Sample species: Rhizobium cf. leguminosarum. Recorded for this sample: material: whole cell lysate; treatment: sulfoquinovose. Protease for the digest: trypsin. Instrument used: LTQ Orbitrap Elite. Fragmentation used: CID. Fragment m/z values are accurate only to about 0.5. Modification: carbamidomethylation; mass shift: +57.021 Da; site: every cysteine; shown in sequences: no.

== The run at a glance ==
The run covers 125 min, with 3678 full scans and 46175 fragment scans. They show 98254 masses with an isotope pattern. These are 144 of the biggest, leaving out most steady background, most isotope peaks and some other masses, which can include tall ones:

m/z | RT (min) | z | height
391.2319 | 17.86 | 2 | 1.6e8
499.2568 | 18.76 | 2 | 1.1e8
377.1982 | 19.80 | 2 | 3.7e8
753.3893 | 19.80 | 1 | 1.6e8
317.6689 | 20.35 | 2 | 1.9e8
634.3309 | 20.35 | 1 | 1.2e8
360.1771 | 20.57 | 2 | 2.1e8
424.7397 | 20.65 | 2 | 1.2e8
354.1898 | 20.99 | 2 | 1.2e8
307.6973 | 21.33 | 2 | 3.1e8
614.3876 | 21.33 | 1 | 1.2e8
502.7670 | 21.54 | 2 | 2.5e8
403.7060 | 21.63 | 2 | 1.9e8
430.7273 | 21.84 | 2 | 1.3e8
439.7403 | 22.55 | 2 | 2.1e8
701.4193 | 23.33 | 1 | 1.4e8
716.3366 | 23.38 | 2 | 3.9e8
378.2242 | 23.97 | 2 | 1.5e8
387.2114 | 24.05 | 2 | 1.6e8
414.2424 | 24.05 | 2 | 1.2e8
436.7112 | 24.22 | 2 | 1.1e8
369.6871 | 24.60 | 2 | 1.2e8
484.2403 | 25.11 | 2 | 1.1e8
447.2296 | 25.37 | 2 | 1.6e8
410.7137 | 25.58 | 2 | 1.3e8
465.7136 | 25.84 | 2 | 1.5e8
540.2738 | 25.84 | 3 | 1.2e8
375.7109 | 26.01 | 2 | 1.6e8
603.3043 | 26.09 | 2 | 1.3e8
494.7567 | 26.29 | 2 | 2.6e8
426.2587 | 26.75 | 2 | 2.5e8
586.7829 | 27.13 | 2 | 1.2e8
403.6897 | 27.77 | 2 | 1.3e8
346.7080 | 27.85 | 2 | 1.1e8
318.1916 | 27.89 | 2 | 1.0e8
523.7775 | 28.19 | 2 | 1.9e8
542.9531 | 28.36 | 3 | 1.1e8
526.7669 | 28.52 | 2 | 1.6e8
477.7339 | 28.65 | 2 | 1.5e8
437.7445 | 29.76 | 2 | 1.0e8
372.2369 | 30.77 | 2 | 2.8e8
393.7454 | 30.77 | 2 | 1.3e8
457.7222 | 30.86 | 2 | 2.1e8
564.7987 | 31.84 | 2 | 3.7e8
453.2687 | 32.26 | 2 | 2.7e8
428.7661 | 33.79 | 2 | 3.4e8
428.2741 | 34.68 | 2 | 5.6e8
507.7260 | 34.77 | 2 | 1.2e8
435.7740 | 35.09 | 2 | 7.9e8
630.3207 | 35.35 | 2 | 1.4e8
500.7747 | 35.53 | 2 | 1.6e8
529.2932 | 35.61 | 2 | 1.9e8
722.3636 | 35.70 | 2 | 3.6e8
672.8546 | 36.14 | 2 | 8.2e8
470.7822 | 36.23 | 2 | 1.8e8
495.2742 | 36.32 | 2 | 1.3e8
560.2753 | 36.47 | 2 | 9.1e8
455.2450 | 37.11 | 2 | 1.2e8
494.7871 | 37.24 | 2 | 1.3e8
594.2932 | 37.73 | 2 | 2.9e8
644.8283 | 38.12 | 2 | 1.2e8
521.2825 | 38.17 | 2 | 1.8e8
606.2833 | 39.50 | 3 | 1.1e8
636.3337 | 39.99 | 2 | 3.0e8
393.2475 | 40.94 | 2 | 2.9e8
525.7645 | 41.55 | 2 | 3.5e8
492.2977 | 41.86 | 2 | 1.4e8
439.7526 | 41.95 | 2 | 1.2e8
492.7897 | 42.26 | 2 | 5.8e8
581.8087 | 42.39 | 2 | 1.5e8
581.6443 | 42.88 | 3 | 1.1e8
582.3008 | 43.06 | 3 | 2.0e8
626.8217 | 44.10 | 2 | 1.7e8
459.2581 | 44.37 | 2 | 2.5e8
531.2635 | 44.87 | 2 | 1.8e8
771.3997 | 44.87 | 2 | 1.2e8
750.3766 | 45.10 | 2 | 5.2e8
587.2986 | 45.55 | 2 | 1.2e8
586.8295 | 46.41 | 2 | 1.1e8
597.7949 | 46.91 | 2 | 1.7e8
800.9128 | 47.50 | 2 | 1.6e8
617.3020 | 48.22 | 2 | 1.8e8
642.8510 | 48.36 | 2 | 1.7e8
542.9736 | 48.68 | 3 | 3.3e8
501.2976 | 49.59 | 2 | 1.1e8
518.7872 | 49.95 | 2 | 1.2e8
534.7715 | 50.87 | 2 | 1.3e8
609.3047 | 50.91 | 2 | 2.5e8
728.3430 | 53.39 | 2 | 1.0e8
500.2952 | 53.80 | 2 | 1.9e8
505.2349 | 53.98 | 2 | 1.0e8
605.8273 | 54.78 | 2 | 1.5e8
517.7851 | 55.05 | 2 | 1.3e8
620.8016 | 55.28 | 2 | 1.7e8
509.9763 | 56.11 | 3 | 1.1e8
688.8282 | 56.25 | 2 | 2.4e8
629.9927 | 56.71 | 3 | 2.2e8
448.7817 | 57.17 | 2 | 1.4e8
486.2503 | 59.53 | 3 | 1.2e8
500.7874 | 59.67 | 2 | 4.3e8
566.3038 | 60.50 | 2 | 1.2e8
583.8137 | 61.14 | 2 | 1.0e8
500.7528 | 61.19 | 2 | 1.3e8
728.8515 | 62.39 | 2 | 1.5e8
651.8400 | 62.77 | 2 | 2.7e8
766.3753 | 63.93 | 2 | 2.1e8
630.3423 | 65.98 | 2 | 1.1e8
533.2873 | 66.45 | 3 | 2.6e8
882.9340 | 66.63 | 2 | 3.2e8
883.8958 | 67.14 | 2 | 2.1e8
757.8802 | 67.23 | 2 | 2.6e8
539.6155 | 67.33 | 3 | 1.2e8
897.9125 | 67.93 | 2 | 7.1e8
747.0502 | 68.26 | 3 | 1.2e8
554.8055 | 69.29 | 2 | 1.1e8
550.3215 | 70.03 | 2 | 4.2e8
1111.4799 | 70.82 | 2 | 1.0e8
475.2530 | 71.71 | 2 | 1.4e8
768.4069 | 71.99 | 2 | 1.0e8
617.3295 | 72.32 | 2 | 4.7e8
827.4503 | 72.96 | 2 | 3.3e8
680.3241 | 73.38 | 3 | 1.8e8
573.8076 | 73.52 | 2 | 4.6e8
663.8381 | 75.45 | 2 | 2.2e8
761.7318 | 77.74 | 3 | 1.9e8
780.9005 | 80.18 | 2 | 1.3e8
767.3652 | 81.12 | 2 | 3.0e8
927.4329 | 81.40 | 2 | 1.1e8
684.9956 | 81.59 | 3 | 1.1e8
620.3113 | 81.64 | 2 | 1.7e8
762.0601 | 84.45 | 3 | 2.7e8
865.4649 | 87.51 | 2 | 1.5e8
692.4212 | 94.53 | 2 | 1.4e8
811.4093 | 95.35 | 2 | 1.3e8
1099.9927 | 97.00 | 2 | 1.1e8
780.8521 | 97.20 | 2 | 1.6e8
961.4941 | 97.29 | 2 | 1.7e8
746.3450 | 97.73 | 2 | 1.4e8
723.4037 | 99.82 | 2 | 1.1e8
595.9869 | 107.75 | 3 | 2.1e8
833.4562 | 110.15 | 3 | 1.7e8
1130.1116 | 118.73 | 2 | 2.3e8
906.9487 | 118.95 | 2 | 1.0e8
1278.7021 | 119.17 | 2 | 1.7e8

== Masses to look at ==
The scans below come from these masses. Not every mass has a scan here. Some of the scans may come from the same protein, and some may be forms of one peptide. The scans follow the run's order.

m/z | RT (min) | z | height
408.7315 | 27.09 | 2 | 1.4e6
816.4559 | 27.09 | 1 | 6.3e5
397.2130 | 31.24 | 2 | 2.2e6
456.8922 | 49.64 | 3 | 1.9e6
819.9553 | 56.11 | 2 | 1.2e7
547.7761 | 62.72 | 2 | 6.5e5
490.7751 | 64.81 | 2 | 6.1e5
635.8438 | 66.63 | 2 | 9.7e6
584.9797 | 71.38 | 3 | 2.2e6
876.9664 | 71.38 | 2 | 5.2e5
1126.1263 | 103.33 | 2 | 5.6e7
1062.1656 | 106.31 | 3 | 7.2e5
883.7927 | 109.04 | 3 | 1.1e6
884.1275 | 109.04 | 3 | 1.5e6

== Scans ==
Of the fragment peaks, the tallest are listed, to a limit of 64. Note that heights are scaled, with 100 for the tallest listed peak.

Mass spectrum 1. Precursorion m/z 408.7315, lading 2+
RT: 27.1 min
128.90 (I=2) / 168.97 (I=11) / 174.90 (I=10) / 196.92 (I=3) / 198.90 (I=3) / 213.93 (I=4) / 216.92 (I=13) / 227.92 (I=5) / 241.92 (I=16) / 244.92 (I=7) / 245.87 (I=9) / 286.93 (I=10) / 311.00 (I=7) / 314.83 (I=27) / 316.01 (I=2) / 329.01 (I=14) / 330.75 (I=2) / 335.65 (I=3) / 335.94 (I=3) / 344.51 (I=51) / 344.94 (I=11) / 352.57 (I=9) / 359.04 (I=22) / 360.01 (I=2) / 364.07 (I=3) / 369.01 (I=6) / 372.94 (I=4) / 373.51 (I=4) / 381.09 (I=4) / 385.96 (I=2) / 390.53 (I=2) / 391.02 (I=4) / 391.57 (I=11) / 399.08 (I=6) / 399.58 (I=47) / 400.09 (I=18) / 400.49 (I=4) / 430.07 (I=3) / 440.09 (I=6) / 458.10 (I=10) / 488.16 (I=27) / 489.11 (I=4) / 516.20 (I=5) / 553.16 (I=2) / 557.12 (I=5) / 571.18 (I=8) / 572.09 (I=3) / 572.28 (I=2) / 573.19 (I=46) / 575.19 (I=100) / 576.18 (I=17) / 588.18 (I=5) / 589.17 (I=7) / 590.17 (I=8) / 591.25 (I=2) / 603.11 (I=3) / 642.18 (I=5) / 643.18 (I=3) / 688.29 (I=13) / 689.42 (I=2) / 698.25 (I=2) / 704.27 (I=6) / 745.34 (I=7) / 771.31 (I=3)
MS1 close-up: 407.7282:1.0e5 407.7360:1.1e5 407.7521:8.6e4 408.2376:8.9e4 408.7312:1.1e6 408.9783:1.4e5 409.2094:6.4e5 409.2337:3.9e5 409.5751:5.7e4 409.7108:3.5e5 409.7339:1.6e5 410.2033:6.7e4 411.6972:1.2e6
Sequences that fit:
- AGISEIAR | very likely
- AGLSEIAR | long shot
I/L variants: identical fragment masses.
Source protein: Amidohydrolase (A4A59_31750, A0A154IAH8, Rhizobium leguminosarum)
Matched peaks under the best match:
128.90 (I=2) (b2) / 168.97 (I=11) (?) / 174.90 (I=10) (y1) / 196.92 (I=3) (?) / 198.90 (I=3) (?) / 213.93 (I=4) (a3) / 216.92 (I=13) (?) / 227.92 (I=5) (?) / 241.92 (I=16) (b3) / 244.92 (I=7) (?) / 245.87 (I=9) (?) / 286.93 (I=10) (?) / 311.00 (I=7) (b4-H2O) / 314.83 (I=27) (?) / 316.01 (I=2) (?) / 329.01 (I=14) (b4) / 330.75 (I=2) (?) / 335.65 (I=3) (?) / 335.94 (I=3) (?) / 344.51 (I=51) (y6^2+) / 344.94 (I=11) (?) / 352.57 (I=9) (?) / 359.04 (I=22) (y3) / 360.01 (I=2) (y3 iso1) / 364.07 (I=3) (?) / 369.01 (I=6) (?) / 372.94 (I=4) (?) / 373.51 (I=4) (?) / 381.09 (I=4) (?) / 385.96 (I=2) (?) / 390.53 (I=2) (?) / 391.02 (I=4) (?) / 391.57 (I=11) (?) / 399.08 (I=6) (?) / 399.58 (I=47) (precursor-H2O^2+) / 400.09 (I=18) (?) / 400.49 (I=4) (?) / 430.07 (I=3) (a5) / 440.09 (I=6) (b5-H2O) / 458.10 (I=10) (b5) / 488.16 (I=27) (y4) / 489.11 (I=4) (y4 iso1) / 516.20 (I=5) (?) / 553.16 (I=2) (b6-H2O) / 557.12 (I=5) (y5-H2O) / 571.18 (I=8) (b6) / 572.09 (I=3) (b6 iso1) / 572.28 (I=2) (?) / 573.19 (I=46) (?) / 575.19 (I=100) (y5) / 576.18 (I=17) (y5 iso1) / 588.18 (I=5) (?) / 589.17 (I=7) (?) / 590.17 (I=8) (?) / 591.25 (I=2) (?) / 603.11 (I=3) (?) / 642.18 (I=5) (b7) / 643.18 (I=3) (?) / 688.29 (I=13) (y6) / 689.42 (I=2) (y6 iso1) / 698.25 (I=2) (?) / 704.27 (I=6) (?) / 745.34 (I=7) (y7) / 771.31 (I=3) (?)

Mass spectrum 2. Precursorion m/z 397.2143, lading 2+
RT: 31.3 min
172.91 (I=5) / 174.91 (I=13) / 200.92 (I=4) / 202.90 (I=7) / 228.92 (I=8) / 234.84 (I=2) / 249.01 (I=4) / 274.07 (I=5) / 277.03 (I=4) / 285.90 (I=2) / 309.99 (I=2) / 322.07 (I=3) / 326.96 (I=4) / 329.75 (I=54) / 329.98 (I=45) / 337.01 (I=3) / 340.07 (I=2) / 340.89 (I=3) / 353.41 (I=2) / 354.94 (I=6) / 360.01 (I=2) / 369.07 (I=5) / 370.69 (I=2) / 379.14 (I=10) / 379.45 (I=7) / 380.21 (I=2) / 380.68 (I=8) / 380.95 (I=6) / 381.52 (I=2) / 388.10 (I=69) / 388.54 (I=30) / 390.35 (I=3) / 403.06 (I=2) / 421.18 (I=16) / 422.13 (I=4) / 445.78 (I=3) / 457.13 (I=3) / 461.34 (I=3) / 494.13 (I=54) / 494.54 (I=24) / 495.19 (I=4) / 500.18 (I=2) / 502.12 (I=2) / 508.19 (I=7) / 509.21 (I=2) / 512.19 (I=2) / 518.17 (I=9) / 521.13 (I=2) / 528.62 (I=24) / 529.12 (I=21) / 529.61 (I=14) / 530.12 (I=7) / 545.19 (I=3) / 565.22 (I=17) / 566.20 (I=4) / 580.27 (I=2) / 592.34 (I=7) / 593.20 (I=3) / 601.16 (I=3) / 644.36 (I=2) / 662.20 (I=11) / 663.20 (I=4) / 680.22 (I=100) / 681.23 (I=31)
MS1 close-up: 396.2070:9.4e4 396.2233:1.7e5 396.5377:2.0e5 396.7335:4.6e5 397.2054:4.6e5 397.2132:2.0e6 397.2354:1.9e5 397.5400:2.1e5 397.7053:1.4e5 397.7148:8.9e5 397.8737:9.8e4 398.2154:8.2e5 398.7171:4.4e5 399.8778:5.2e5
Sequences that fit:
- IDGSFVR | very likely
Source protein: EAL domain-containing protein (Putative c-di-GMP-specific phosphodiesterase class I) (GGE66_003294, A0A7X0DTB2, Rhizobium leguminosarum)
Matched peaks:
172.91 (I=5) (?) / 174.91 (I=13) (y1) / 200.92 (I=4) (?) / 202.90 (I=7) (?) / 228.92 (I=8) (b2) / 234.84 (I=2) (?) / 249.01 (I=4) (?) / 274.07 (I=5) (y2) / 277.03 (I=4) (?) / 285.90 (I=2) (?) / 309.99 (I=2) (?) / 322.07 (I=3) (?) / 326.96 (I=4) (?) / 329.75 (I=54) (?) / 329.98 (I=45) (?) / 337.01 (I=3) (?) / 340.07 (I=2) (?) / 340.89 (I=3) (?) / 353.41 (I=2) (?) / 354.94 (I=6) (?) / 360.01 (I=2) (?) / 369.07 (I=5) (?) / 370.69 (I=2) (?) / 379.14 (I=10) (?) / 379.45 (I=7) (?) / 380.21 (I=2) (?) / 380.68 (I=8) (?) / 380.95 (I=6) (?) / 381.52 (I=2) (?) / 388.10 (I=69) (precursor-H2O^2+) / 388.54 (I=30) (?) / 390.35 (I=3) (?) / 403.06 (I=2) (?) / 421.18 (I=16) (y3) / 422.13 (I=4) (y3 iso1) / 445.78 (I=3) (?) / 457.13 (I=3) (?) / 461.34 (I=3) (?) / 494.13 (I=54) (?) / 494.54 (I=24) (?) / 495.19 (I=4) (?) / 500.18 (I=2) (?) / 502.12 (I=2) (b5-H2O) / 508.19 (I=7) (y4) / 509.21 (I=2) (y4 iso1) / 512.19 (I=2) (?) / 518.17 (I=9) (?) / 521.13 (I=2) (?) / 528.62 (I=24) (?) / 529.12 (I=21) (?) / 529.61 (I=14) (?) / 530.12 (I=7) (?) / 545.19 (I=3) (?) / 565.22 (I=17) (y5) / 566.20 (I=4) (y5 iso1) / 580.27 (I=2) (?) / 592.34 (I=7) (?) / 593.20 (I=3) (?) / 601.16 (I=3) (b6-H2O) / 644.36 (I=2) (?) / 662.20 (I=11) (y6-H2O) / 663.20 (I=4) (?) / 680.22 (I=100) (y6) / 681.23 (I=31) (y6 iso1)

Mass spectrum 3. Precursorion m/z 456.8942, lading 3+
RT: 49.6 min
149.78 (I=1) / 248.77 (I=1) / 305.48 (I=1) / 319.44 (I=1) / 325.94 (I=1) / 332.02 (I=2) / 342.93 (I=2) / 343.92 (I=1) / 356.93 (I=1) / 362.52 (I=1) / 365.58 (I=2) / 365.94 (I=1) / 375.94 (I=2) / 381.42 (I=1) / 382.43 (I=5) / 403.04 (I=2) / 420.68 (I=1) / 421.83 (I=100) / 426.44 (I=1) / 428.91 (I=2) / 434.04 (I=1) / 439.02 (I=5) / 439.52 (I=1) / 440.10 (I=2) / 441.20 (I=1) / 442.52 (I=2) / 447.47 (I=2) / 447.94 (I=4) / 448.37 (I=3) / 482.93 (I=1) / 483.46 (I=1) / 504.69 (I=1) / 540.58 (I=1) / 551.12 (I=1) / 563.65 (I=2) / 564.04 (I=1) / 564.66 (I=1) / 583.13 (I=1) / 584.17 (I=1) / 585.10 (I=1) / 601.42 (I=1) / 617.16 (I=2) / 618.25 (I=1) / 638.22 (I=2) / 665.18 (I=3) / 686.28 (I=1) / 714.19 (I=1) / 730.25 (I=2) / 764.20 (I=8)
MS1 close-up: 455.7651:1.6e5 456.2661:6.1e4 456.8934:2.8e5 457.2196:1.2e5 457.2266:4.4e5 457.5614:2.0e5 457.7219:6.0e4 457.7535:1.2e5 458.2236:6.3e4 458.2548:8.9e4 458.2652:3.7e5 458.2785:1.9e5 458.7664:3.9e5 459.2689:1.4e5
Sequences that fit: no reliable match

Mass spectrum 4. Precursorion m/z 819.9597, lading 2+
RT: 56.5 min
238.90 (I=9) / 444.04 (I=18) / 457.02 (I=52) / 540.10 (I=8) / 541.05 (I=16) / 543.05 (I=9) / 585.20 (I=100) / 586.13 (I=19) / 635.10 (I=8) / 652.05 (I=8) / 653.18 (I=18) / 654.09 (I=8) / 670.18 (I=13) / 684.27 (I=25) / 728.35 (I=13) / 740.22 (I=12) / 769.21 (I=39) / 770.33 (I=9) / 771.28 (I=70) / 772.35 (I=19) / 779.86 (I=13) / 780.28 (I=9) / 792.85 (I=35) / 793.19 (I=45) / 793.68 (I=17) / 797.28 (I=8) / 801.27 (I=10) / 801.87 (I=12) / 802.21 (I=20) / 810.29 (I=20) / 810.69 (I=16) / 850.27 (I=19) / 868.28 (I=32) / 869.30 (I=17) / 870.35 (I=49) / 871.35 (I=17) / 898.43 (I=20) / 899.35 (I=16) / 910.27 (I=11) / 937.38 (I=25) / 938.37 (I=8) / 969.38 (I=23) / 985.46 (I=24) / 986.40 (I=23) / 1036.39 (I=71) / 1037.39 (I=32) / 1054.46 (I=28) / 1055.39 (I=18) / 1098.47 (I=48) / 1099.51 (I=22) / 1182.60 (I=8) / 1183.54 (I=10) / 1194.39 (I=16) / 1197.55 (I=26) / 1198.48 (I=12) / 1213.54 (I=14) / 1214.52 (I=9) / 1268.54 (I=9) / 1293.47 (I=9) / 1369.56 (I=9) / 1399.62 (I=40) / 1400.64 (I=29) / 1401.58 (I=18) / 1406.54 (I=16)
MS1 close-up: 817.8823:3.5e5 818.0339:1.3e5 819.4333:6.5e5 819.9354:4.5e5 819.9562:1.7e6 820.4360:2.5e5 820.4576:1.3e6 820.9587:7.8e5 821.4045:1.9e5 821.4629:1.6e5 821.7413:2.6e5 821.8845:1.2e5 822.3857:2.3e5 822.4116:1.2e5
Sequences that fit:
- TPATAVEVVSVKPGQGV | near certain
Source protein: NADH-quinone oxidoreductase subunit J (BMW22_11770, A0A1L3Z967, Rhizobium leguminosarum)
Matched peaks:
238.90 (I=9) (?) / 444.04 (I=18) (?) / 457.02 (I=52) (y5) / 540.10 (I=8) (?) / 541.05 (I=16) (b6) / 543.05 (I=9) (?) / 585.20 (I=100) (y6) / 586.13 (I=19) (y6 iso1) / 635.10 (I=8) (y13^2+) / 652.05 (I=8) (?) / 653.18 (I=18) (?) / 654.09 (I=8) (?) / 670.18 (I=13) (b7) / 684.27 (I=25) (y7) / 728.35 (I=13) (?) / 740.22 (I=12) (?) / 769.21 (I=39) (b8 or y16^2+) / 770.33 (I=9) (?) / 771.28 (I=70) (y8) / 772.35 (I=19) (y8 iso1) / 779.86 (I=13) (?) / 780.28 (I=9) (?) / 792.85 (I=35) (?) / 793.19 (I=45) (?) / 793.68 (I=17) (?) / 797.28 (I=8) (?) / 801.27 (I=10) (?) / 801.87 (I=12) (?) / 802.21 (I=20) (?) / 810.29 (I=20) (?) / 810.69 (I=16) (precursor-H2O^2+) / 850.27 (I=19) (b9-H2O) / 868.28 (I=32) (b9) / 869.30 (I=17) (b9 iso1) / 870.35 (I=49) (y9) / 871.35 (I=17) (y9 iso1) / 898.43 (I=20) (?) / 899.35 (I=16) (?) / 910.27 (I=11) (?) / 937.38 (I=25) (b10-H2O) / 938.37 (I=8) (b10-H2O iso1) / 969.38 (I=23) (y10) / 985.46 (I=24) (?) / 986.40 (I=23) (?) / 1036.39 (I=71) (b11-H2O) / 1037.39 (I=32) (b11-H2O iso1) / 1054.46 (I=28) (b11) / 1055.39 (I=18) (b11 iso1) / 1098.47 (I=48) (y11) / 1099.51 (I=22) (y11 iso1) / 1182.60 (I=8) (b12) / 1183.54 (I=10) (?) / 1194.39 (I=16) (?) / 1197.55 (I=26) (y12) / 1198.48 (I=12) (y12 iso1) / 1213.54 (I=14) (?) / 1214.52 (I=9) (?) / 1268.54 (I=9) (y13) / 1293.47 (I=9) (?) / 1369.56 (I=9) (y14) / 1399.62 (I=40) (?) / 1400.64 (I=29) (?) / 1401.58 (I=18) (?) / 1406.54 (I=16) (?)

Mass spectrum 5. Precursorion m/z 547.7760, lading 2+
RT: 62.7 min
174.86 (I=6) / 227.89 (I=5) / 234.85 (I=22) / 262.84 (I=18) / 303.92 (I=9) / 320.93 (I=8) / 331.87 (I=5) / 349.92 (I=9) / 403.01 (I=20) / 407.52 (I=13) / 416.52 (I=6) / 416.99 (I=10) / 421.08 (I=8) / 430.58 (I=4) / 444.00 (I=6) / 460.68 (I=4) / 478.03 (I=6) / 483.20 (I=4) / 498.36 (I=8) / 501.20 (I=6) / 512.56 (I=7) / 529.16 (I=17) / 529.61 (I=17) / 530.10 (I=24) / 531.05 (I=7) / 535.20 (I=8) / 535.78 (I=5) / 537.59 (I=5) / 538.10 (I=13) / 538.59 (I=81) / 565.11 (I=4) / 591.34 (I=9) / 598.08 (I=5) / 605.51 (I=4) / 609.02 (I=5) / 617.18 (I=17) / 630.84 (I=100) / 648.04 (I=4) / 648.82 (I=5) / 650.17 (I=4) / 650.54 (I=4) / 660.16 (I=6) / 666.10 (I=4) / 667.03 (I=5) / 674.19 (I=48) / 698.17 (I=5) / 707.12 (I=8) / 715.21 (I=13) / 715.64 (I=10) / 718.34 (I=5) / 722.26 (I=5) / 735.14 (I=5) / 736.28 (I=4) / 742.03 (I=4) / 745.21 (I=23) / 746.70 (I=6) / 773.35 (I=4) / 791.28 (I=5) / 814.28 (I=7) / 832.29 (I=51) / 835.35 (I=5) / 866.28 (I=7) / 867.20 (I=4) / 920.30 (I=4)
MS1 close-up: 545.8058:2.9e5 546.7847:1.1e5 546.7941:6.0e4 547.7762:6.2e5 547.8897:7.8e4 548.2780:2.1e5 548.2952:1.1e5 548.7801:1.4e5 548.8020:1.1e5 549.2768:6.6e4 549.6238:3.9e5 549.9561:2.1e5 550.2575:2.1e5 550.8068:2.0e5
Sequences that fit:
- DFSAGSILER | toss-up
- DFSAGSIIER | toss-up
I/L variants: identical fragment masses.
Source protein: ATP-binding protein (A4U53_27580, A0A179BJI5, Rhizobium leguminosarum)
Matched peaks under the best match:
174.86 (I=6) (y1) / 227.89 (I=5) (?) / 234.85 (I=22) (a2) / 262.84 (I=18) (b2) / 303.92 (I=9) (y2) / 320.93 (I=8) (?) / 331.87 (I=5) (b3-H2O) / 349.92 (I=9) (b3) / 403.01 (I=20) (b4-H2O) / 407.52 (I=13) (y8-H2O^2+) / 416.52 (I=6) (y8^2+) / 416.99 (I=10) (y3) / 421.08 (I=8) (b4) / 430.58 (I=4) (?) / 444.00 (I=6) (?) / 460.68 (I=4) (?) / 478.03 (I=6) (b5) / 483.20 (I=4) (?) / 498.36 (I=8) (?) / 501.20 (I=6) (?) / 512.56 (I=7) (?) / 529.16 (I=17) (?) / 529.61 (I=17) (?) / 530.10 (I=24) (y4) / 531.05 (I=7) (y4 iso1) / 535.20 (I=8) (?) / 535.78 (I=5) (?) / 537.59 (I=5) (?) / 538.10 (I=13) (?) / 538.59 (I=81) (precursor-H2O^2+) / 565.11 (I=4) (b6) / 591.34 (I=9) (?) / 598.08 (I=5) (?) / 605.51 (I=4) (?) / 609.02 (I=5) (?) / 617.18 (I=17) (y5) / 630.84 (I=100) (?) / 648.04 (I=4) (?) / 648.82 (I=5) (?) / 650.17 (I=4) (?) / 650.54 (I=4) (?) / 660.16 (I=6) (b7-H2O) / 666.10 (I=4) (?) / 667.03 (I=5) (?) / 674.19 (I=48) (y6) / 698.17 (I=5) (?) / 707.12 (I=8) (?) / 715.21 (I=13) (?) / 715.64 (I=10) (?) / 718.34 (I=5) (?) / 722.26 (I=5) (?) / 735.14 (I=5) (?) / 736.28 (I=4) (?) / 742.03 (I=4) (?) / 745.21 (I=23) (y7) / 746.70 (I=6) (?) / 773.35 (I=4) (?) / 791.28 (I=5) (b8) / 814.28 (I=7) (y8-H2O) / 832.29 (I=51) (y8) / 835.35 (I=5) (?) / 866.28 (I=7) (?) / 867.20 (I=4) (?) / 920.30 (I=4) (b9)

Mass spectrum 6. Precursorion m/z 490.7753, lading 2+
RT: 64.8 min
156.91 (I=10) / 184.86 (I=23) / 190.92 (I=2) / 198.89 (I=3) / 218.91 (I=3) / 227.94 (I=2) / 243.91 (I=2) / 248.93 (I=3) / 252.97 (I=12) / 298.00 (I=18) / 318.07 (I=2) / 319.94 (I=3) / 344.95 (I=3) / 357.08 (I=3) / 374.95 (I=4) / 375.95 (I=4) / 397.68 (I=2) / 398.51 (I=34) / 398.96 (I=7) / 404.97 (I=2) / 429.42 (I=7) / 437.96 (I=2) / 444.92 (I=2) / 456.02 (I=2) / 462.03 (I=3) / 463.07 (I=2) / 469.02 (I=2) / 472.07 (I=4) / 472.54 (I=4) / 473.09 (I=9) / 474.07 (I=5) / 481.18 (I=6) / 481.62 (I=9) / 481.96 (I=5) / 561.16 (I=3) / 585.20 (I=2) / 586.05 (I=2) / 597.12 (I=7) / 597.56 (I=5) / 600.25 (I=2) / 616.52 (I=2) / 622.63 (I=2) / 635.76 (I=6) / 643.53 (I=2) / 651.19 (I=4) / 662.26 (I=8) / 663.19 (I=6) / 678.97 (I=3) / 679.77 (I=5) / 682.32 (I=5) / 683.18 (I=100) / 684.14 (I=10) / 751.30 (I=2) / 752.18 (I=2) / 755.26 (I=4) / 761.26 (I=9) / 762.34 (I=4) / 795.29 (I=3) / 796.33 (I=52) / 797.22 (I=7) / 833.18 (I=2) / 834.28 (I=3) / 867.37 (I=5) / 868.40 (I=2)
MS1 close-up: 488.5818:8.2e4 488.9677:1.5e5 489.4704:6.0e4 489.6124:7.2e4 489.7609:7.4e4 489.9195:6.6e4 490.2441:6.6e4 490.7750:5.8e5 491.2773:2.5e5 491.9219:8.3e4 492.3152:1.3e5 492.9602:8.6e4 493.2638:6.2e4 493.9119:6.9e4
Sequences that fit:
- LALPFYEK | likely
Source protein: Enhanced entry protein (A4A59_14490, A0A154IKX2, Rhizobium leguminosarum), if the peptide is right
Matched peaks:
156.91 (I=10) (a2) / 184.86 (I=23) (b2) / 190.92 (I=2) (?) / 198.89 (I=3) (?) / 218.91 (I=3) (?) / 227.94 (I=2) (?) / 243.91 (I=2) (?) / 248.93 (I=3) (?) / 252.97 (I=12) (?) / 298.00 (I=18) (b3) / 318.07 (I=2) (?) / 319.94 (I=3) (?) / 344.95 (I=3) (?) / 357.08 (I=3) (?) / 374.95 (I=4) (?) / 375.95 (I=4) (?) / 397.68 (I=2) (?) / 398.51 (I=34) (y6^2+) / 398.96 (I=7) (?) / 404.97 (I=2) (?) / 429.42 (I=7) (?) / 437.96 (I=2) (?) / 444.92 (I=2) (?) / 456.02 (I=2) (?) / 462.03 (I=3) (?) / 463.07 (I=2) (?) / 469.02 (I=2) (?) / 472.07 (I=4) (?) / 472.54 (I=4) (?) / 473.09 (I=9) (?) / 474.07 (I=5) (?) / 481.18 (I=6) (?) / 481.62 (I=9) (precursor-H2O^2+) / 481.96 (I=5) (?) / 561.16 (I=3) (?) / 585.20 (I=2) (?) / 586.05 (I=2) (?) / 597.12 (I=7) (?) / 597.56 (I=5) (?) / 600.25 (I=2) (?) / 616.52 (I=2) (?) / 622.63 (I=2) (?) / 635.76 (I=6) (?) / 643.53 (I=2) (?) / 651.19 (I=4) (?) / 662.26 (I=8) (?) / 663.19 (I=6) (?) / 678.97 (I=3) (?) / 679.77 (I=5) (?) / 682.32 (I=5) (?) / 683.18 (I=100) (y5) / 684.14 (I=10) (y5 iso1) / 751.30 (I=2) (?) / 752.18 (I=2) (?) / 755.26 (I=4) (?) / 761.26 (I=9) (?) / 762.34 (I=4) (?) / 795.29 (I=3) (?) / 796.33 (I=52) (y6) / 797.22 (I=7) (y6 iso1) / 833.18 (I=2) (?) / 834.28 (I=3) (b7) / 867.37 (I=5) (y7) / 868.40 (I=2) (y7 iso1)

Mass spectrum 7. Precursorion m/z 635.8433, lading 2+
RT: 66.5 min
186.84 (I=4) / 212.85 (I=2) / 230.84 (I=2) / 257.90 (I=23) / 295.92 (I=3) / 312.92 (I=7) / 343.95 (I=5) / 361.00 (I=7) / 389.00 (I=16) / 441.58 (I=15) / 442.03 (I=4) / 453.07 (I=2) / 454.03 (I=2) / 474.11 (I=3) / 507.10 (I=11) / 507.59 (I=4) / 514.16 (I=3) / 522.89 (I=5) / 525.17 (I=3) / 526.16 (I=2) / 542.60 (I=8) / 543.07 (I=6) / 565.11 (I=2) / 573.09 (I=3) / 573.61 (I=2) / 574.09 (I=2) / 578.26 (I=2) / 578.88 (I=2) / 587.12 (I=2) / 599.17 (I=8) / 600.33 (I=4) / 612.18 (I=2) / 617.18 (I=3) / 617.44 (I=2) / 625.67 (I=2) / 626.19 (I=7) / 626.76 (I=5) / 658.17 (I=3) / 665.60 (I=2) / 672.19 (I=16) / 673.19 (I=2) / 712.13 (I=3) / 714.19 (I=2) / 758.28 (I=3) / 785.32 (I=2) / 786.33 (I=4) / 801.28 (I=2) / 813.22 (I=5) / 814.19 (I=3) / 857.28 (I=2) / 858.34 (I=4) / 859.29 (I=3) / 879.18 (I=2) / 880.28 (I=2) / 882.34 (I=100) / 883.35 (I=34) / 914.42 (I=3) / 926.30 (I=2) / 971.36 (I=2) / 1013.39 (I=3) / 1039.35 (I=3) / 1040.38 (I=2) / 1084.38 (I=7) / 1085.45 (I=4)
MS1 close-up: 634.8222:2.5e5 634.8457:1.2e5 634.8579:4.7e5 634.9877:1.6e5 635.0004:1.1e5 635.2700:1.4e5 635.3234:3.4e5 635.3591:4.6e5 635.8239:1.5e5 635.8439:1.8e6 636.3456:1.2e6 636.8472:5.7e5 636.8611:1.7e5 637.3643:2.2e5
Sequences that fit:
- SVAMPIPALSER | near certain
Source protein: NADH-quinone oxidoreductase subunit J (BMW22_11770, A0A1L3Z967, Rhizobium leguminosarum)
Matched peaks:
186.84 (I=4) (?) / 212.85 (I=2) (?) / 230.84 (I=2) (?) / 257.90 (I=23) (b3) / 295.92 (I=3) (?) / 312.92 (I=7) (?) / 343.95 (I=5) (?) / 361.00 (I=7) (a4) / 389.00 (I=16) (b4) / 441.58 (I=15) (y8^2+) / 442.03 (I=4) (?) / 453.07 (I=2) (?) / 454.03 (I=2) (?) / 474.11 (I=3) (?) / 507.10 (I=11) (y9^2+) / 507.59 (I=4) (?) / 514.16 (I=3) (?) / 522.89 (I=5) (?) / 525.17 (I=3) (?) / 526.16 (I=2) (?) / 542.60 (I=8) (y10^2+) / 543.07 (I=6) (?) / 565.11 (I=2) (?) / 573.09 (I=3) (?) / 573.61 (I=2) (?) / 574.09 (I=2) (?) / 578.26 (I=2) (?) / 578.88 (I=2) (?) / 587.12 (I=2) (?) / 599.17 (I=8) (b6) / 600.33 (I=4) (b6 iso1) / 612.18 (I=2) (?) / 617.18 (I=3) (?) / 617.44 (I=2) (?) / 625.67 (I=2) (?) / 626.19 (I=7) (?) / 626.76 (I=5) (precursor-H2O^2+) / 658.17 (I=3) (?) / 665.60 (I=2) (?) / 672.19 (I=16) (y6) / 673.19 (I=2) (y6 iso1) / 712.13 (I=3) (?) / 714.19 (I=2) (?) / 758.28 (I=3) (?) / 785.32 (I=2) (y7) / 786.33 (I=4) (?) / 801.28 (I=2) (?) / 813.22 (I=5) (?) / 814.19 (I=3) (?) / 857.28 (I=2) (?) / 858.34 (I=4) (?) / 859.29 (I=3) (?) / 879.18 (I=2) (?) / 880.28 (I=2) (b9) / 882.34 (I=100) (y8) / 883.35 (I=34) (y8 iso1) / 914.42 (I=3) (?) / 926.30 (I=2) (?) / 971.36 (I=2) (?) / 1013.39 (I=3) (y9) / 1039.35 (I=3) (?) / 1040.38 (I=2) (?) / 1084.38 (I=7) (y10) / 1085.45 (I=4) (y10 iso1)

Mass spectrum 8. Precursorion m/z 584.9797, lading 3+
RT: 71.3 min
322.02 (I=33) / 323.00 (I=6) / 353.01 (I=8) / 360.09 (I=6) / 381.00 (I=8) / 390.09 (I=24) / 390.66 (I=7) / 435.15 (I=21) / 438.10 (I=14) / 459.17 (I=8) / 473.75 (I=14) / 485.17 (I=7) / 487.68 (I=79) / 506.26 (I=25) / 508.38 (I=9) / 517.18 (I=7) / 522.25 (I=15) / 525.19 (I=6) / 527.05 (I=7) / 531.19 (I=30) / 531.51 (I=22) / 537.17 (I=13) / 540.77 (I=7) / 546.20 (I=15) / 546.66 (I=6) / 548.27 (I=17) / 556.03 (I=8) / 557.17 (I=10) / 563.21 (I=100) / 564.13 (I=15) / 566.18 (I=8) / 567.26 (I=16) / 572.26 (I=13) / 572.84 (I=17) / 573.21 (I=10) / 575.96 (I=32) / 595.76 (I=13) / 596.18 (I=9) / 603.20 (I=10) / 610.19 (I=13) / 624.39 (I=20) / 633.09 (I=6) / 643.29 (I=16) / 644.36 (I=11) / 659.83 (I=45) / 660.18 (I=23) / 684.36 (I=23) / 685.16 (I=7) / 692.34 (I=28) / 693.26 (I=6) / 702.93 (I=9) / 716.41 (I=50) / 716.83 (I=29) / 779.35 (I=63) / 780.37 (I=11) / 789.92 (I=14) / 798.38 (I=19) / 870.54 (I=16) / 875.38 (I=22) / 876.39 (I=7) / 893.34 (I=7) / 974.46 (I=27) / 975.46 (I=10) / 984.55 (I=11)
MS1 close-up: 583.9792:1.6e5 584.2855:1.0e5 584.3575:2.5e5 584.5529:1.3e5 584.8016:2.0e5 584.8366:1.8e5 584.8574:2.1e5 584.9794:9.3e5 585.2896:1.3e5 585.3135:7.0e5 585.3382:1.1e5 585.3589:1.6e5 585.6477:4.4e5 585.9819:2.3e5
Sequences that fit:
- VLHVVPDDVSEGALFR | near certain
Source protein: Amidohydrolase (A4A59_31750, A0A154IAH8, Rhizobium leguminosarum)
Matched peaks:
322.02 (I=33) (y2) / 323.00 (I=6) (?) / 353.01 (I=8) (?) / 360.09 (I=6) (?) / 381.00 (I=8) (?) / 390.09 (I=24) (y7^2+) / 390.66 (I=7) (?) / 435.15 (I=21) (y3) / 438.10 (I=14) (b8^2+) / 459.17 (I=8) (?) / 473.75 (I=14) (?) / 485.17 (I=7) (?) / 487.68 (I=79) (b9^2+) / 506.26 (I=25) (y4) / 508.38 (I=9) (?) / 517.18 (I=7) (?) / 522.25 (I=15) (b10-H2O^2+) / 525.19 (I=6) (?) / 527.05 (I=7) (?) / 531.19 (I=30) (b10^2+) / 531.51 (I=22) (?) / 537.17 (I=13) (?) / 540.77 (I=7) (?) / 546.20 (I=15) (?) / 546.66 (I=6) (?) / 548.27 (I=17) (b5) / 556.03 (I=8) (?) / 557.17 (I=10) (?) / 563.21 (I=100) (y5) / 564.13 (I=15) (y5 iso1) / 566.18 (I=8) (?) / 567.26 (I=16) (?) / 572.26 (I=13) (?) / 572.84 (I=17) (?) / 573.21 (I=10) (?) / 575.96 (I=32) (?) / 595.76 (I=13) (b11^2+) / 596.18 (I=9) (?) / 603.20 (I=10) (y11^2+) / 610.19 (I=13) (?) / 624.39 (I=20) (b12^2+) / 633.09 (I=6) (?) / 643.29 (I=16) (?) / 644.36 (I=11) (?) / 659.83 (I=45) (b13^2+) / 660.18 (I=23) (?) / 684.36 (I=23) (?) / 685.16 (I=7) (?) / 692.34 (I=28) (y6) / 693.26 (I=6) (?) / 702.93 (I=9) (?) / 716.41 (I=50) (b14^2+) / 716.83 (I=29) (?) / 779.35 (I=63) (y7) / 780.37 (I=11) (y7 iso1) / 789.92 (I=14) (b15^2+) / 798.38 (I=19) (?) / 870.54 (I=16) (?) / 875.38 (I=22) (b8) / 876.39 (I=7) (b8 iso1) / 893.34 (I=7) (?) / 974.46 (I=27) (b9) / 975.46 (I=10) (b9 iso1) / 984.55 (I=11) (?)

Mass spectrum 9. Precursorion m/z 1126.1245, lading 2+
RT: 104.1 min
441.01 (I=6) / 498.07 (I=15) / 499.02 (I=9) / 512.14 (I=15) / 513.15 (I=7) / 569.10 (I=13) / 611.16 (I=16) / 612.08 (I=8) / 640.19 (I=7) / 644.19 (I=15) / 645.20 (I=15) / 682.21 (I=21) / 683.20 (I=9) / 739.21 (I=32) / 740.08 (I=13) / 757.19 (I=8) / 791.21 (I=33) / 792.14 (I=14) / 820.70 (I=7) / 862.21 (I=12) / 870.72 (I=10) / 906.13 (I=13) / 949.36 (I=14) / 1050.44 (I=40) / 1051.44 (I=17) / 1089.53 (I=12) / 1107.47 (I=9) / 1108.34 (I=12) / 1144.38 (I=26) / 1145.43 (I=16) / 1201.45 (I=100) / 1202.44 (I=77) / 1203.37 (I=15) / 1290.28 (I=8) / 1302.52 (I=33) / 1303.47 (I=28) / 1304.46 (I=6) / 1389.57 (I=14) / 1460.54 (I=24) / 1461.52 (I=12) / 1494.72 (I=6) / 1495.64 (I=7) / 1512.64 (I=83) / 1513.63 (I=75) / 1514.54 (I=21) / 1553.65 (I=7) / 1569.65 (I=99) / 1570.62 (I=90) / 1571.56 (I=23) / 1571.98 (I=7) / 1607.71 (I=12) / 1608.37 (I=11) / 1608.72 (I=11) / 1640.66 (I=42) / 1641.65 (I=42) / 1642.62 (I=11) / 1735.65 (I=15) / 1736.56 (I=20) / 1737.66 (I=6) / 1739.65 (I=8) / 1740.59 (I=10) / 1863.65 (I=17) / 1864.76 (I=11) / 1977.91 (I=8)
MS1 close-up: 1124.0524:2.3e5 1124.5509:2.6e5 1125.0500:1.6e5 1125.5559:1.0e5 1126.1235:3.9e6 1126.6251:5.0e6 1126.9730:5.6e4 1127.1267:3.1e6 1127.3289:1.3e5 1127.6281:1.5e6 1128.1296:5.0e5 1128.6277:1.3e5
Sequences that fit: no confident match

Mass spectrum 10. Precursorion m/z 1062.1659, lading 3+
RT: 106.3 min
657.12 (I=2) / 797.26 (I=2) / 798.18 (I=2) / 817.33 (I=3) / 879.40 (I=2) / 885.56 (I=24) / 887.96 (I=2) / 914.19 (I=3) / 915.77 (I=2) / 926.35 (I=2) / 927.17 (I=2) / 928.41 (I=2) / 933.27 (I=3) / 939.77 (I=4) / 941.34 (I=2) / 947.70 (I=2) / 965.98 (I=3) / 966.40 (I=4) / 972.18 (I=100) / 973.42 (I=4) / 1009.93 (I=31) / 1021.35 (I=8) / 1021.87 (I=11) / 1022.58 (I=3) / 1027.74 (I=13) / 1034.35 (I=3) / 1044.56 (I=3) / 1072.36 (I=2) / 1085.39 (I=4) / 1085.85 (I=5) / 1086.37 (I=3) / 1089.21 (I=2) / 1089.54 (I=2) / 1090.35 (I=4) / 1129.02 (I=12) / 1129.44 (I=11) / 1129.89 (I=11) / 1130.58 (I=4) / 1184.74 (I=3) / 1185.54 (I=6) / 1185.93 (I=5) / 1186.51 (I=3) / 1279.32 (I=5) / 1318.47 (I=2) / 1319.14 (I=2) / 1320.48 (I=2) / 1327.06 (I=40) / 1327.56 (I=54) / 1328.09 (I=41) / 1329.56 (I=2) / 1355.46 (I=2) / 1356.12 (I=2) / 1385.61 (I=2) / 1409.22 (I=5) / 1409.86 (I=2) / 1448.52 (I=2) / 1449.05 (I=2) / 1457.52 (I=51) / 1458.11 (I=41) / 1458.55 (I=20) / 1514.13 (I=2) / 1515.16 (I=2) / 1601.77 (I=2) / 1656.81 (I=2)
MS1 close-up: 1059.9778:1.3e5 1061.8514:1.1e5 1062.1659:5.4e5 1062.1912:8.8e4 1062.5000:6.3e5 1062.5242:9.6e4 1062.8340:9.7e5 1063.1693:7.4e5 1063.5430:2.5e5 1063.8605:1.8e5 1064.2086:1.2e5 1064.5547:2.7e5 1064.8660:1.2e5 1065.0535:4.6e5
Sequences that fit:
- SALPYPWLSGAPDLDHDFLYESYATEAR | toss-up
- SALPYPWLSGAPDLDHDFLYETYASEAR | toss-up
Different peptides fit this precursor.
Source protein: a variant or close relative of Amidohydrolase (A4A59_31750, A0A154IAH8, Rhizobium leguminosarum), if the peptide is right
Matched peaks under the best match:
657.12 (I=2) (?) / 797.26 (I=2) (?) / 798.18 (I=2) (?) / 817.33 (I=3) (?) / 879.40 (I=2) (?) / 885.56 (I=24) (y23^3+) / 887.96 (I=2) (?) / 914.19 (I=3) (?) / 915.77 (I=2) (?) / 926.35 (I=2) (?) / 927.17 (I=2) (?) / 928.41 (I=2) (b8) / 933.27 (I=3) (?) / 939.77 (I=4) (?) / 941.34 (I=2) (?) / 947.70 (I=2) (?) / 965.98 (I=3) (?) / 966.40 (I=4) (?) / 972.18 (I=100) (?) / 973.42 (I=4) (?) / 1009.93 (I=31) (y26^3+) / 1021.35 (I=8) (?) / 1021.87 (I=11) (y17^2+) / 1022.58 (I=3) (?) / 1027.74 (I=13) (?) / 1034.35 (I=3) (?) / 1044.56 (I=3) (a10) / 1072.36 (I=2) (?) / 1085.39 (I=4) (y19^2+) / 1085.85 (I=5) (?) / 1086.37 (I=3) (?) / 1089.21 (I=2) (?) / 1089.54 (I=2) (?) / 1090.35 (I=4) (?) / 1129.02 (I=12) (y20^2+) / 1129.44 (I=11) (?) / 1129.89 (I=11) (?) / 1130.58 (I=4) (?) / 1184.74 (I=3) (?) / 1185.54 (I=6) (?) / 1185.93 (I=5) (?) / 1186.51 (I=3) (?) / 1279.32 (I=5) (?) / 1318.47 (I=2) (?) / 1319.14 (I=2) (?) / 1320.48 (I=2) (?) / 1327.06 (I=40) (?) / 1327.56 (I=54) (y23^2+) / 1328.09 (I=41) (?) / 1329.56 (I=2) (?) / 1355.46 (I=2) (?) / 1356.12 (I=2) (?) / 1385.61 (I=2) (?) / 1409.22 (I=5) (?) / 1409.86 (I=2) (?) / 1448.52 (I=2) (?) / 1449.05 (I=2) (?) / 1457.52 (I=51) (y25^2+) / 1458.11 (I=41) (?) / 1458.55 (I=20) (?) / 1514.13 (I=2) (?) / 1515.16 (I=2) (?) / 1601.77 (I=2) (?) / 1656.81 (I=2) (?)

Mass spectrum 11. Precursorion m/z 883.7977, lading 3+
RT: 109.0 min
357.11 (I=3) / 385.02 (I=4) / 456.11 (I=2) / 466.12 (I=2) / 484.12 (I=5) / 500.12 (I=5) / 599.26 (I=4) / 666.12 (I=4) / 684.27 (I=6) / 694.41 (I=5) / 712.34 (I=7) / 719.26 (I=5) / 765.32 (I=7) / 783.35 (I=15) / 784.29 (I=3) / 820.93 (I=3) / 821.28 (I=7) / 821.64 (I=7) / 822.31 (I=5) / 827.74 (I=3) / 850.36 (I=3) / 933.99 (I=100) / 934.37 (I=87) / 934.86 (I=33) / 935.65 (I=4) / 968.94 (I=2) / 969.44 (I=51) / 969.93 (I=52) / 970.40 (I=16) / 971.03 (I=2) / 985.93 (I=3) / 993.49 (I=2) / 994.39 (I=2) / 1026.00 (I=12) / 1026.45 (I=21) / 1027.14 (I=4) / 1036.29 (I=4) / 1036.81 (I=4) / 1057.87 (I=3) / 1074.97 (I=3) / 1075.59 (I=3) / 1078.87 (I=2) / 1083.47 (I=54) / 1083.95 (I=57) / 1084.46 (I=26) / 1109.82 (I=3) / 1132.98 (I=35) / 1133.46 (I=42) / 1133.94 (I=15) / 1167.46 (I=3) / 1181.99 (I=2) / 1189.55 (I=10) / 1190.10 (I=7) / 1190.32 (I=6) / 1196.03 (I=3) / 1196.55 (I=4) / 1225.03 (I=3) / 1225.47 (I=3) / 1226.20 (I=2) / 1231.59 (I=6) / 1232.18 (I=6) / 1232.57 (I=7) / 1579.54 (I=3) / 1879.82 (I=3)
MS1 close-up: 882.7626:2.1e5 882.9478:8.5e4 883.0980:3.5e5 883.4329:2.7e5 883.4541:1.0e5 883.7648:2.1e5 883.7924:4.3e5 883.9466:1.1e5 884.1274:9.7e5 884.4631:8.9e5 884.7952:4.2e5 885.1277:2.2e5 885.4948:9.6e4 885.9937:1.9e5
Sequences that fit:
- VTALVDLAPDVQFVLDHCGVPDIR | very likely
Source protein: Amidohydrolase (A4A59_31750, A0A154IAH8, Rhizobium leguminosarum)
Matched peaks:
357.11 (I=3) (?) / 385.02 (I=4) (?) / 456.11 (I=2) (?) / 466.12 (I=2) (?) / 484.12 (I=5) (b5) / 500.12 (I=5) (y4) / 599.26 (I=4) (?) / 666.12 (I=4) (?) / 684.27 (I=6) (?) / 694.41 (I=5) (b7-H2O) / 712.34 (I=7) (b7) / 719.26 (I=5) (?) / 765.32 (I=7) (?) / 783.35 (I=15) (b8) / 784.29 (I=3) (b8 iso1) / 820.93 (I=3) (?) / 821.28 (I=7) (?) / 821.64 (I=7) (?) / 822.31 (I=5) (?) / 827.74 (I=3) (?) / 850.36 (I=3) (?) / 933.99 (I=100) (y16^2+) / 934.37 (I=87) (?) / 934.86 (I=33) (?) / 935.65 (I=4) (?) / 968.94 (I=2) (?) / 969.44 (I=51) (?) / 969.93 (I=52) (y17^2+) / 970.40 (I=16) (?) / 971.03 (I=2) (?) / 985.93 (I=3) (?) / 993.49 (I=2) (?) / 994.39 (I=2) (?) / 1026.00 (I=12) (y18^2+ or b19^2+) / 1026.45 (I=21) (?) / 1027.14 (I=4) (?) / 1036.29 (I=4) (?) / 1036.81 (I=4) (?) / 1057.87 (I=3) (?) / 1074.97 (I=3) (?) / 1075.59 (I=3) (b20^2+) / 1078.87 (I=2) (?) / 1083.47 (I=54) (?) / 1083.95 (I=57) (y19^2+) / 1084.46 (I=26) (?) / 1109.82 (I=3) (?) / 1132.98 (I=35) (?) / 1133.46 (I=42) (y20^2+) / 1133.94 (I=15) (?) / 1167.46 (I=3) (?) / 1181.99 (I=2) (?) / 1189.55 (I=10) (y21^2+) / 1190.10 (I=7) (?) / 1190.32 (I=6) (?) / 1196.03 (I=3) (?) / 1196.55 (I=4) (?) / 1225.03 (I=3) (?) / 1225.47 (I=3) (y22^2+) / 1226.20 (I=2) (?) / 1231.59 (I=6) (?) / 1232.18 (I=6) (?) / 1232.57 (I=7) (?) / 1579.54 (I=3) (?) / 1879.82 (I=3) (?)

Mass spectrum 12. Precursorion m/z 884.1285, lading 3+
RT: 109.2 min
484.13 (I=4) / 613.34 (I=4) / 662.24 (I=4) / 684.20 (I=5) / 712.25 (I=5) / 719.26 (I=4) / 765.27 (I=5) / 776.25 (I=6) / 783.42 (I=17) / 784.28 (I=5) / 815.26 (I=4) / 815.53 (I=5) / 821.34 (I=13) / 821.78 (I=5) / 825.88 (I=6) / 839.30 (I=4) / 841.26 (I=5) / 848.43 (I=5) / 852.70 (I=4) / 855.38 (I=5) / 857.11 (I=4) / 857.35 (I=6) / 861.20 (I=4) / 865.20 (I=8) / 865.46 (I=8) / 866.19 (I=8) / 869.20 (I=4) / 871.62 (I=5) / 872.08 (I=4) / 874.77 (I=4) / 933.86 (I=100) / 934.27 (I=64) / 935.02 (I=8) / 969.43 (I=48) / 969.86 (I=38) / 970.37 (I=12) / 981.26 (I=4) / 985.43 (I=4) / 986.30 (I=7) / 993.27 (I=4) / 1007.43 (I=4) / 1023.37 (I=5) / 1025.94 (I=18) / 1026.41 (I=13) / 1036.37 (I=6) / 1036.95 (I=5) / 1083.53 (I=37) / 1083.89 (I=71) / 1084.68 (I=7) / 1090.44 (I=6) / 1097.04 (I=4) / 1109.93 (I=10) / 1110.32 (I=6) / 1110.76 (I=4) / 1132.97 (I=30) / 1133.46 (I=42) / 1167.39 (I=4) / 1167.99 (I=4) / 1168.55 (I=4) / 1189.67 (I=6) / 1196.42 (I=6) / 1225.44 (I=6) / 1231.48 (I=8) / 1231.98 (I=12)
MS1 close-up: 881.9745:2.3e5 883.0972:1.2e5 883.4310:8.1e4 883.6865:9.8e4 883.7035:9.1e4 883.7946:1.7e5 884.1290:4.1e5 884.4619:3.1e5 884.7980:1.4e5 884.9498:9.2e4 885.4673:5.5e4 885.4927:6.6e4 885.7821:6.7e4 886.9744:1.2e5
Sequences that fit:
- VTALVDLAPDVQFVLDHCGVPDIR with an M+1 precursor | very likely
Source protein: Amidohydrolase (A4A59_31750, A0A154IAH8, Rhizobium leguminosarum)
Matched peaks:
484.13 (I=4) (?) / 613.34 (I=4) (?) / 662.24 (I=4) (?) / 684.20 (I=5) (?) / 712.25 (I=5) (?) / 719.26 (I=4) (?) / 765.27 (I=5) (?) / 776.25 (I=6) (?) / 783.42 (I=17) (b8) / 784.28 (I=5) (b8 iso1) / 815.26 (I=4) (?) / 815.53 (I=5) (?) / 821.34 (I=13) (?) / 821.78 (I=5) (?) / 825.88 (I=6) (?) / 839.30 (I=4) (?) / 841.26 (I=5) (?) / 848.43 (I=5) (?) / 852.70 (I=4) (?) / 855.38 (I=5) (?) / 857.11 (I=4) (?) / 857.35 (I=6) (?) / 861.20 (I=4) (?) / 865.20 (I=8) (?) / 865.46 (I=8) (?) / 866.19 (I=8) (?) / 869.20 (I=4) (?) / 871.62 (I=5) (?) / 872.08 (I=4) (?) / 874.77 (I=4) (?) / 933.86 (I=100) (y16^2+) / 934.27 (I=64) (?) / 935.02 (I=8) (?) / 969.43 (I=48) (y17^2+) / 969.86 (I=38) (?) / 970.37 (I=12) (?) / 981.26 (I=4) (?) / 985.43 (I=4) (?) / 986.30 (I=7) (?) / 993.27 (I=4) (?) / 1007.43 (I=4) (?) / 1023.37 (I=5) (?) / 1025.94 (I=18) (y18^2+ or b19^2+) / 1026.41 (I=13) (?) / 1036.37 (I=6) (?) / 1036.95 (I=5) (?) / 1083.53 (I=37) (?) / 1083.89 (I=71) (y19^2+) / 1084.68 (I=7) (?) / 1090.44 (I=6) (?) / 1097.04 (I=4) (?) / 1109.93 (I=10) (?) / 1110.32 (I=6) (?) / 1110.76 (I=4) (?) / 1132.97 (I=30) (?) / 1133.46 (I=42) (y20^2+) / 1167.39 (I=4) (?) / 1167.99 (I=4) (?) / 1168.55 (I=4) (?) / 1189.67 (I=6) (y21^2+) / 1196.42 (I=6) (?) / 1225.44 (I=6) (?) / 1231.48 (I=8) (?) / 1231.98 (I=12) (?)

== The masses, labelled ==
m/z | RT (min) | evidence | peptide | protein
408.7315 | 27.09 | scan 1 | AGISEIAR | Amidohydrolase (A0A154IAH8)
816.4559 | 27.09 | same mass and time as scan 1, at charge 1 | AGISEIAR | Amidohydrolase (A0A154IAH8)
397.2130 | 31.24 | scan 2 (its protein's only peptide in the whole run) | IDGSFVR | EAL domain-containing protein (Putative c-di-GMP-specific phosphodiesterase class I) (A0A7X0DTB2) (rests on one peptide)
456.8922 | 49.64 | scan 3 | unlabelled | -
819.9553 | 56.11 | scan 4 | TPATAVEVVSVKPGQGV | NADH-quinone oxidoreductase subunit J (A0A1L3Z967)
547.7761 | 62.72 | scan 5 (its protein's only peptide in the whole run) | DFSAGSILER (I or L uncertain) | ATP-binding protein (A0A179BJI5) (rests on one peptide)
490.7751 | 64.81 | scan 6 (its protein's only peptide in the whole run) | LALPFYEK (uncertain) | Enhanced entry protein (A0A154IKX2), if the peptide is right (rests on one peptide)
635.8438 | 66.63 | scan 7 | SVAMPIPALSER | NADH-quinone oxidoreductase subunit J (A0A1L3Z967)
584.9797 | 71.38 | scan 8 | VLHVVPDDVSEGALFR | Amidohydrolase (A0A154IAH8)
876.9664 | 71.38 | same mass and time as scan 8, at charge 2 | VLHVVPDDVSEGALFR | Amidohydrolase (A0A154IAH8)
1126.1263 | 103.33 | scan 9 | unlabelled | -
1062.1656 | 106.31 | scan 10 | SALPYPWLSGAPDLDHDFLYESYATEAR (uncertain) | a variant or close relative of Amidohydrolase (A0A154IAH8), if the peptide is right
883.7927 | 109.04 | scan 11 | VTALVDLAPDVQFVLDHCGVPDIR | Amidohydrolase (A0A154IAH8)
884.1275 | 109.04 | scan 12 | VTALVDLAPDVQFVLDHCGVPDIR with an M+1 precursor | Amidohydrolase (A0A154IAH8)

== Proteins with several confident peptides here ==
- Scans 1, 8, 11 and 12: 3 peptides of Amidohydrolase (A4A59_31750, A0A154IAH8, Rhizobium leguminosarum). These scans cover residues 110-125, 150-173 and 182-189 of its 278 residues. Scan 10 may belong here too.
- Scans 4 and 7: 2 peptides of NADH-quinone oxidoreductase subunit J (BMW22_11770, A0A1L3Z967, Rhizobium leguminosarum). These scans cover residues 122-133 and 188-204 of its 204 residues.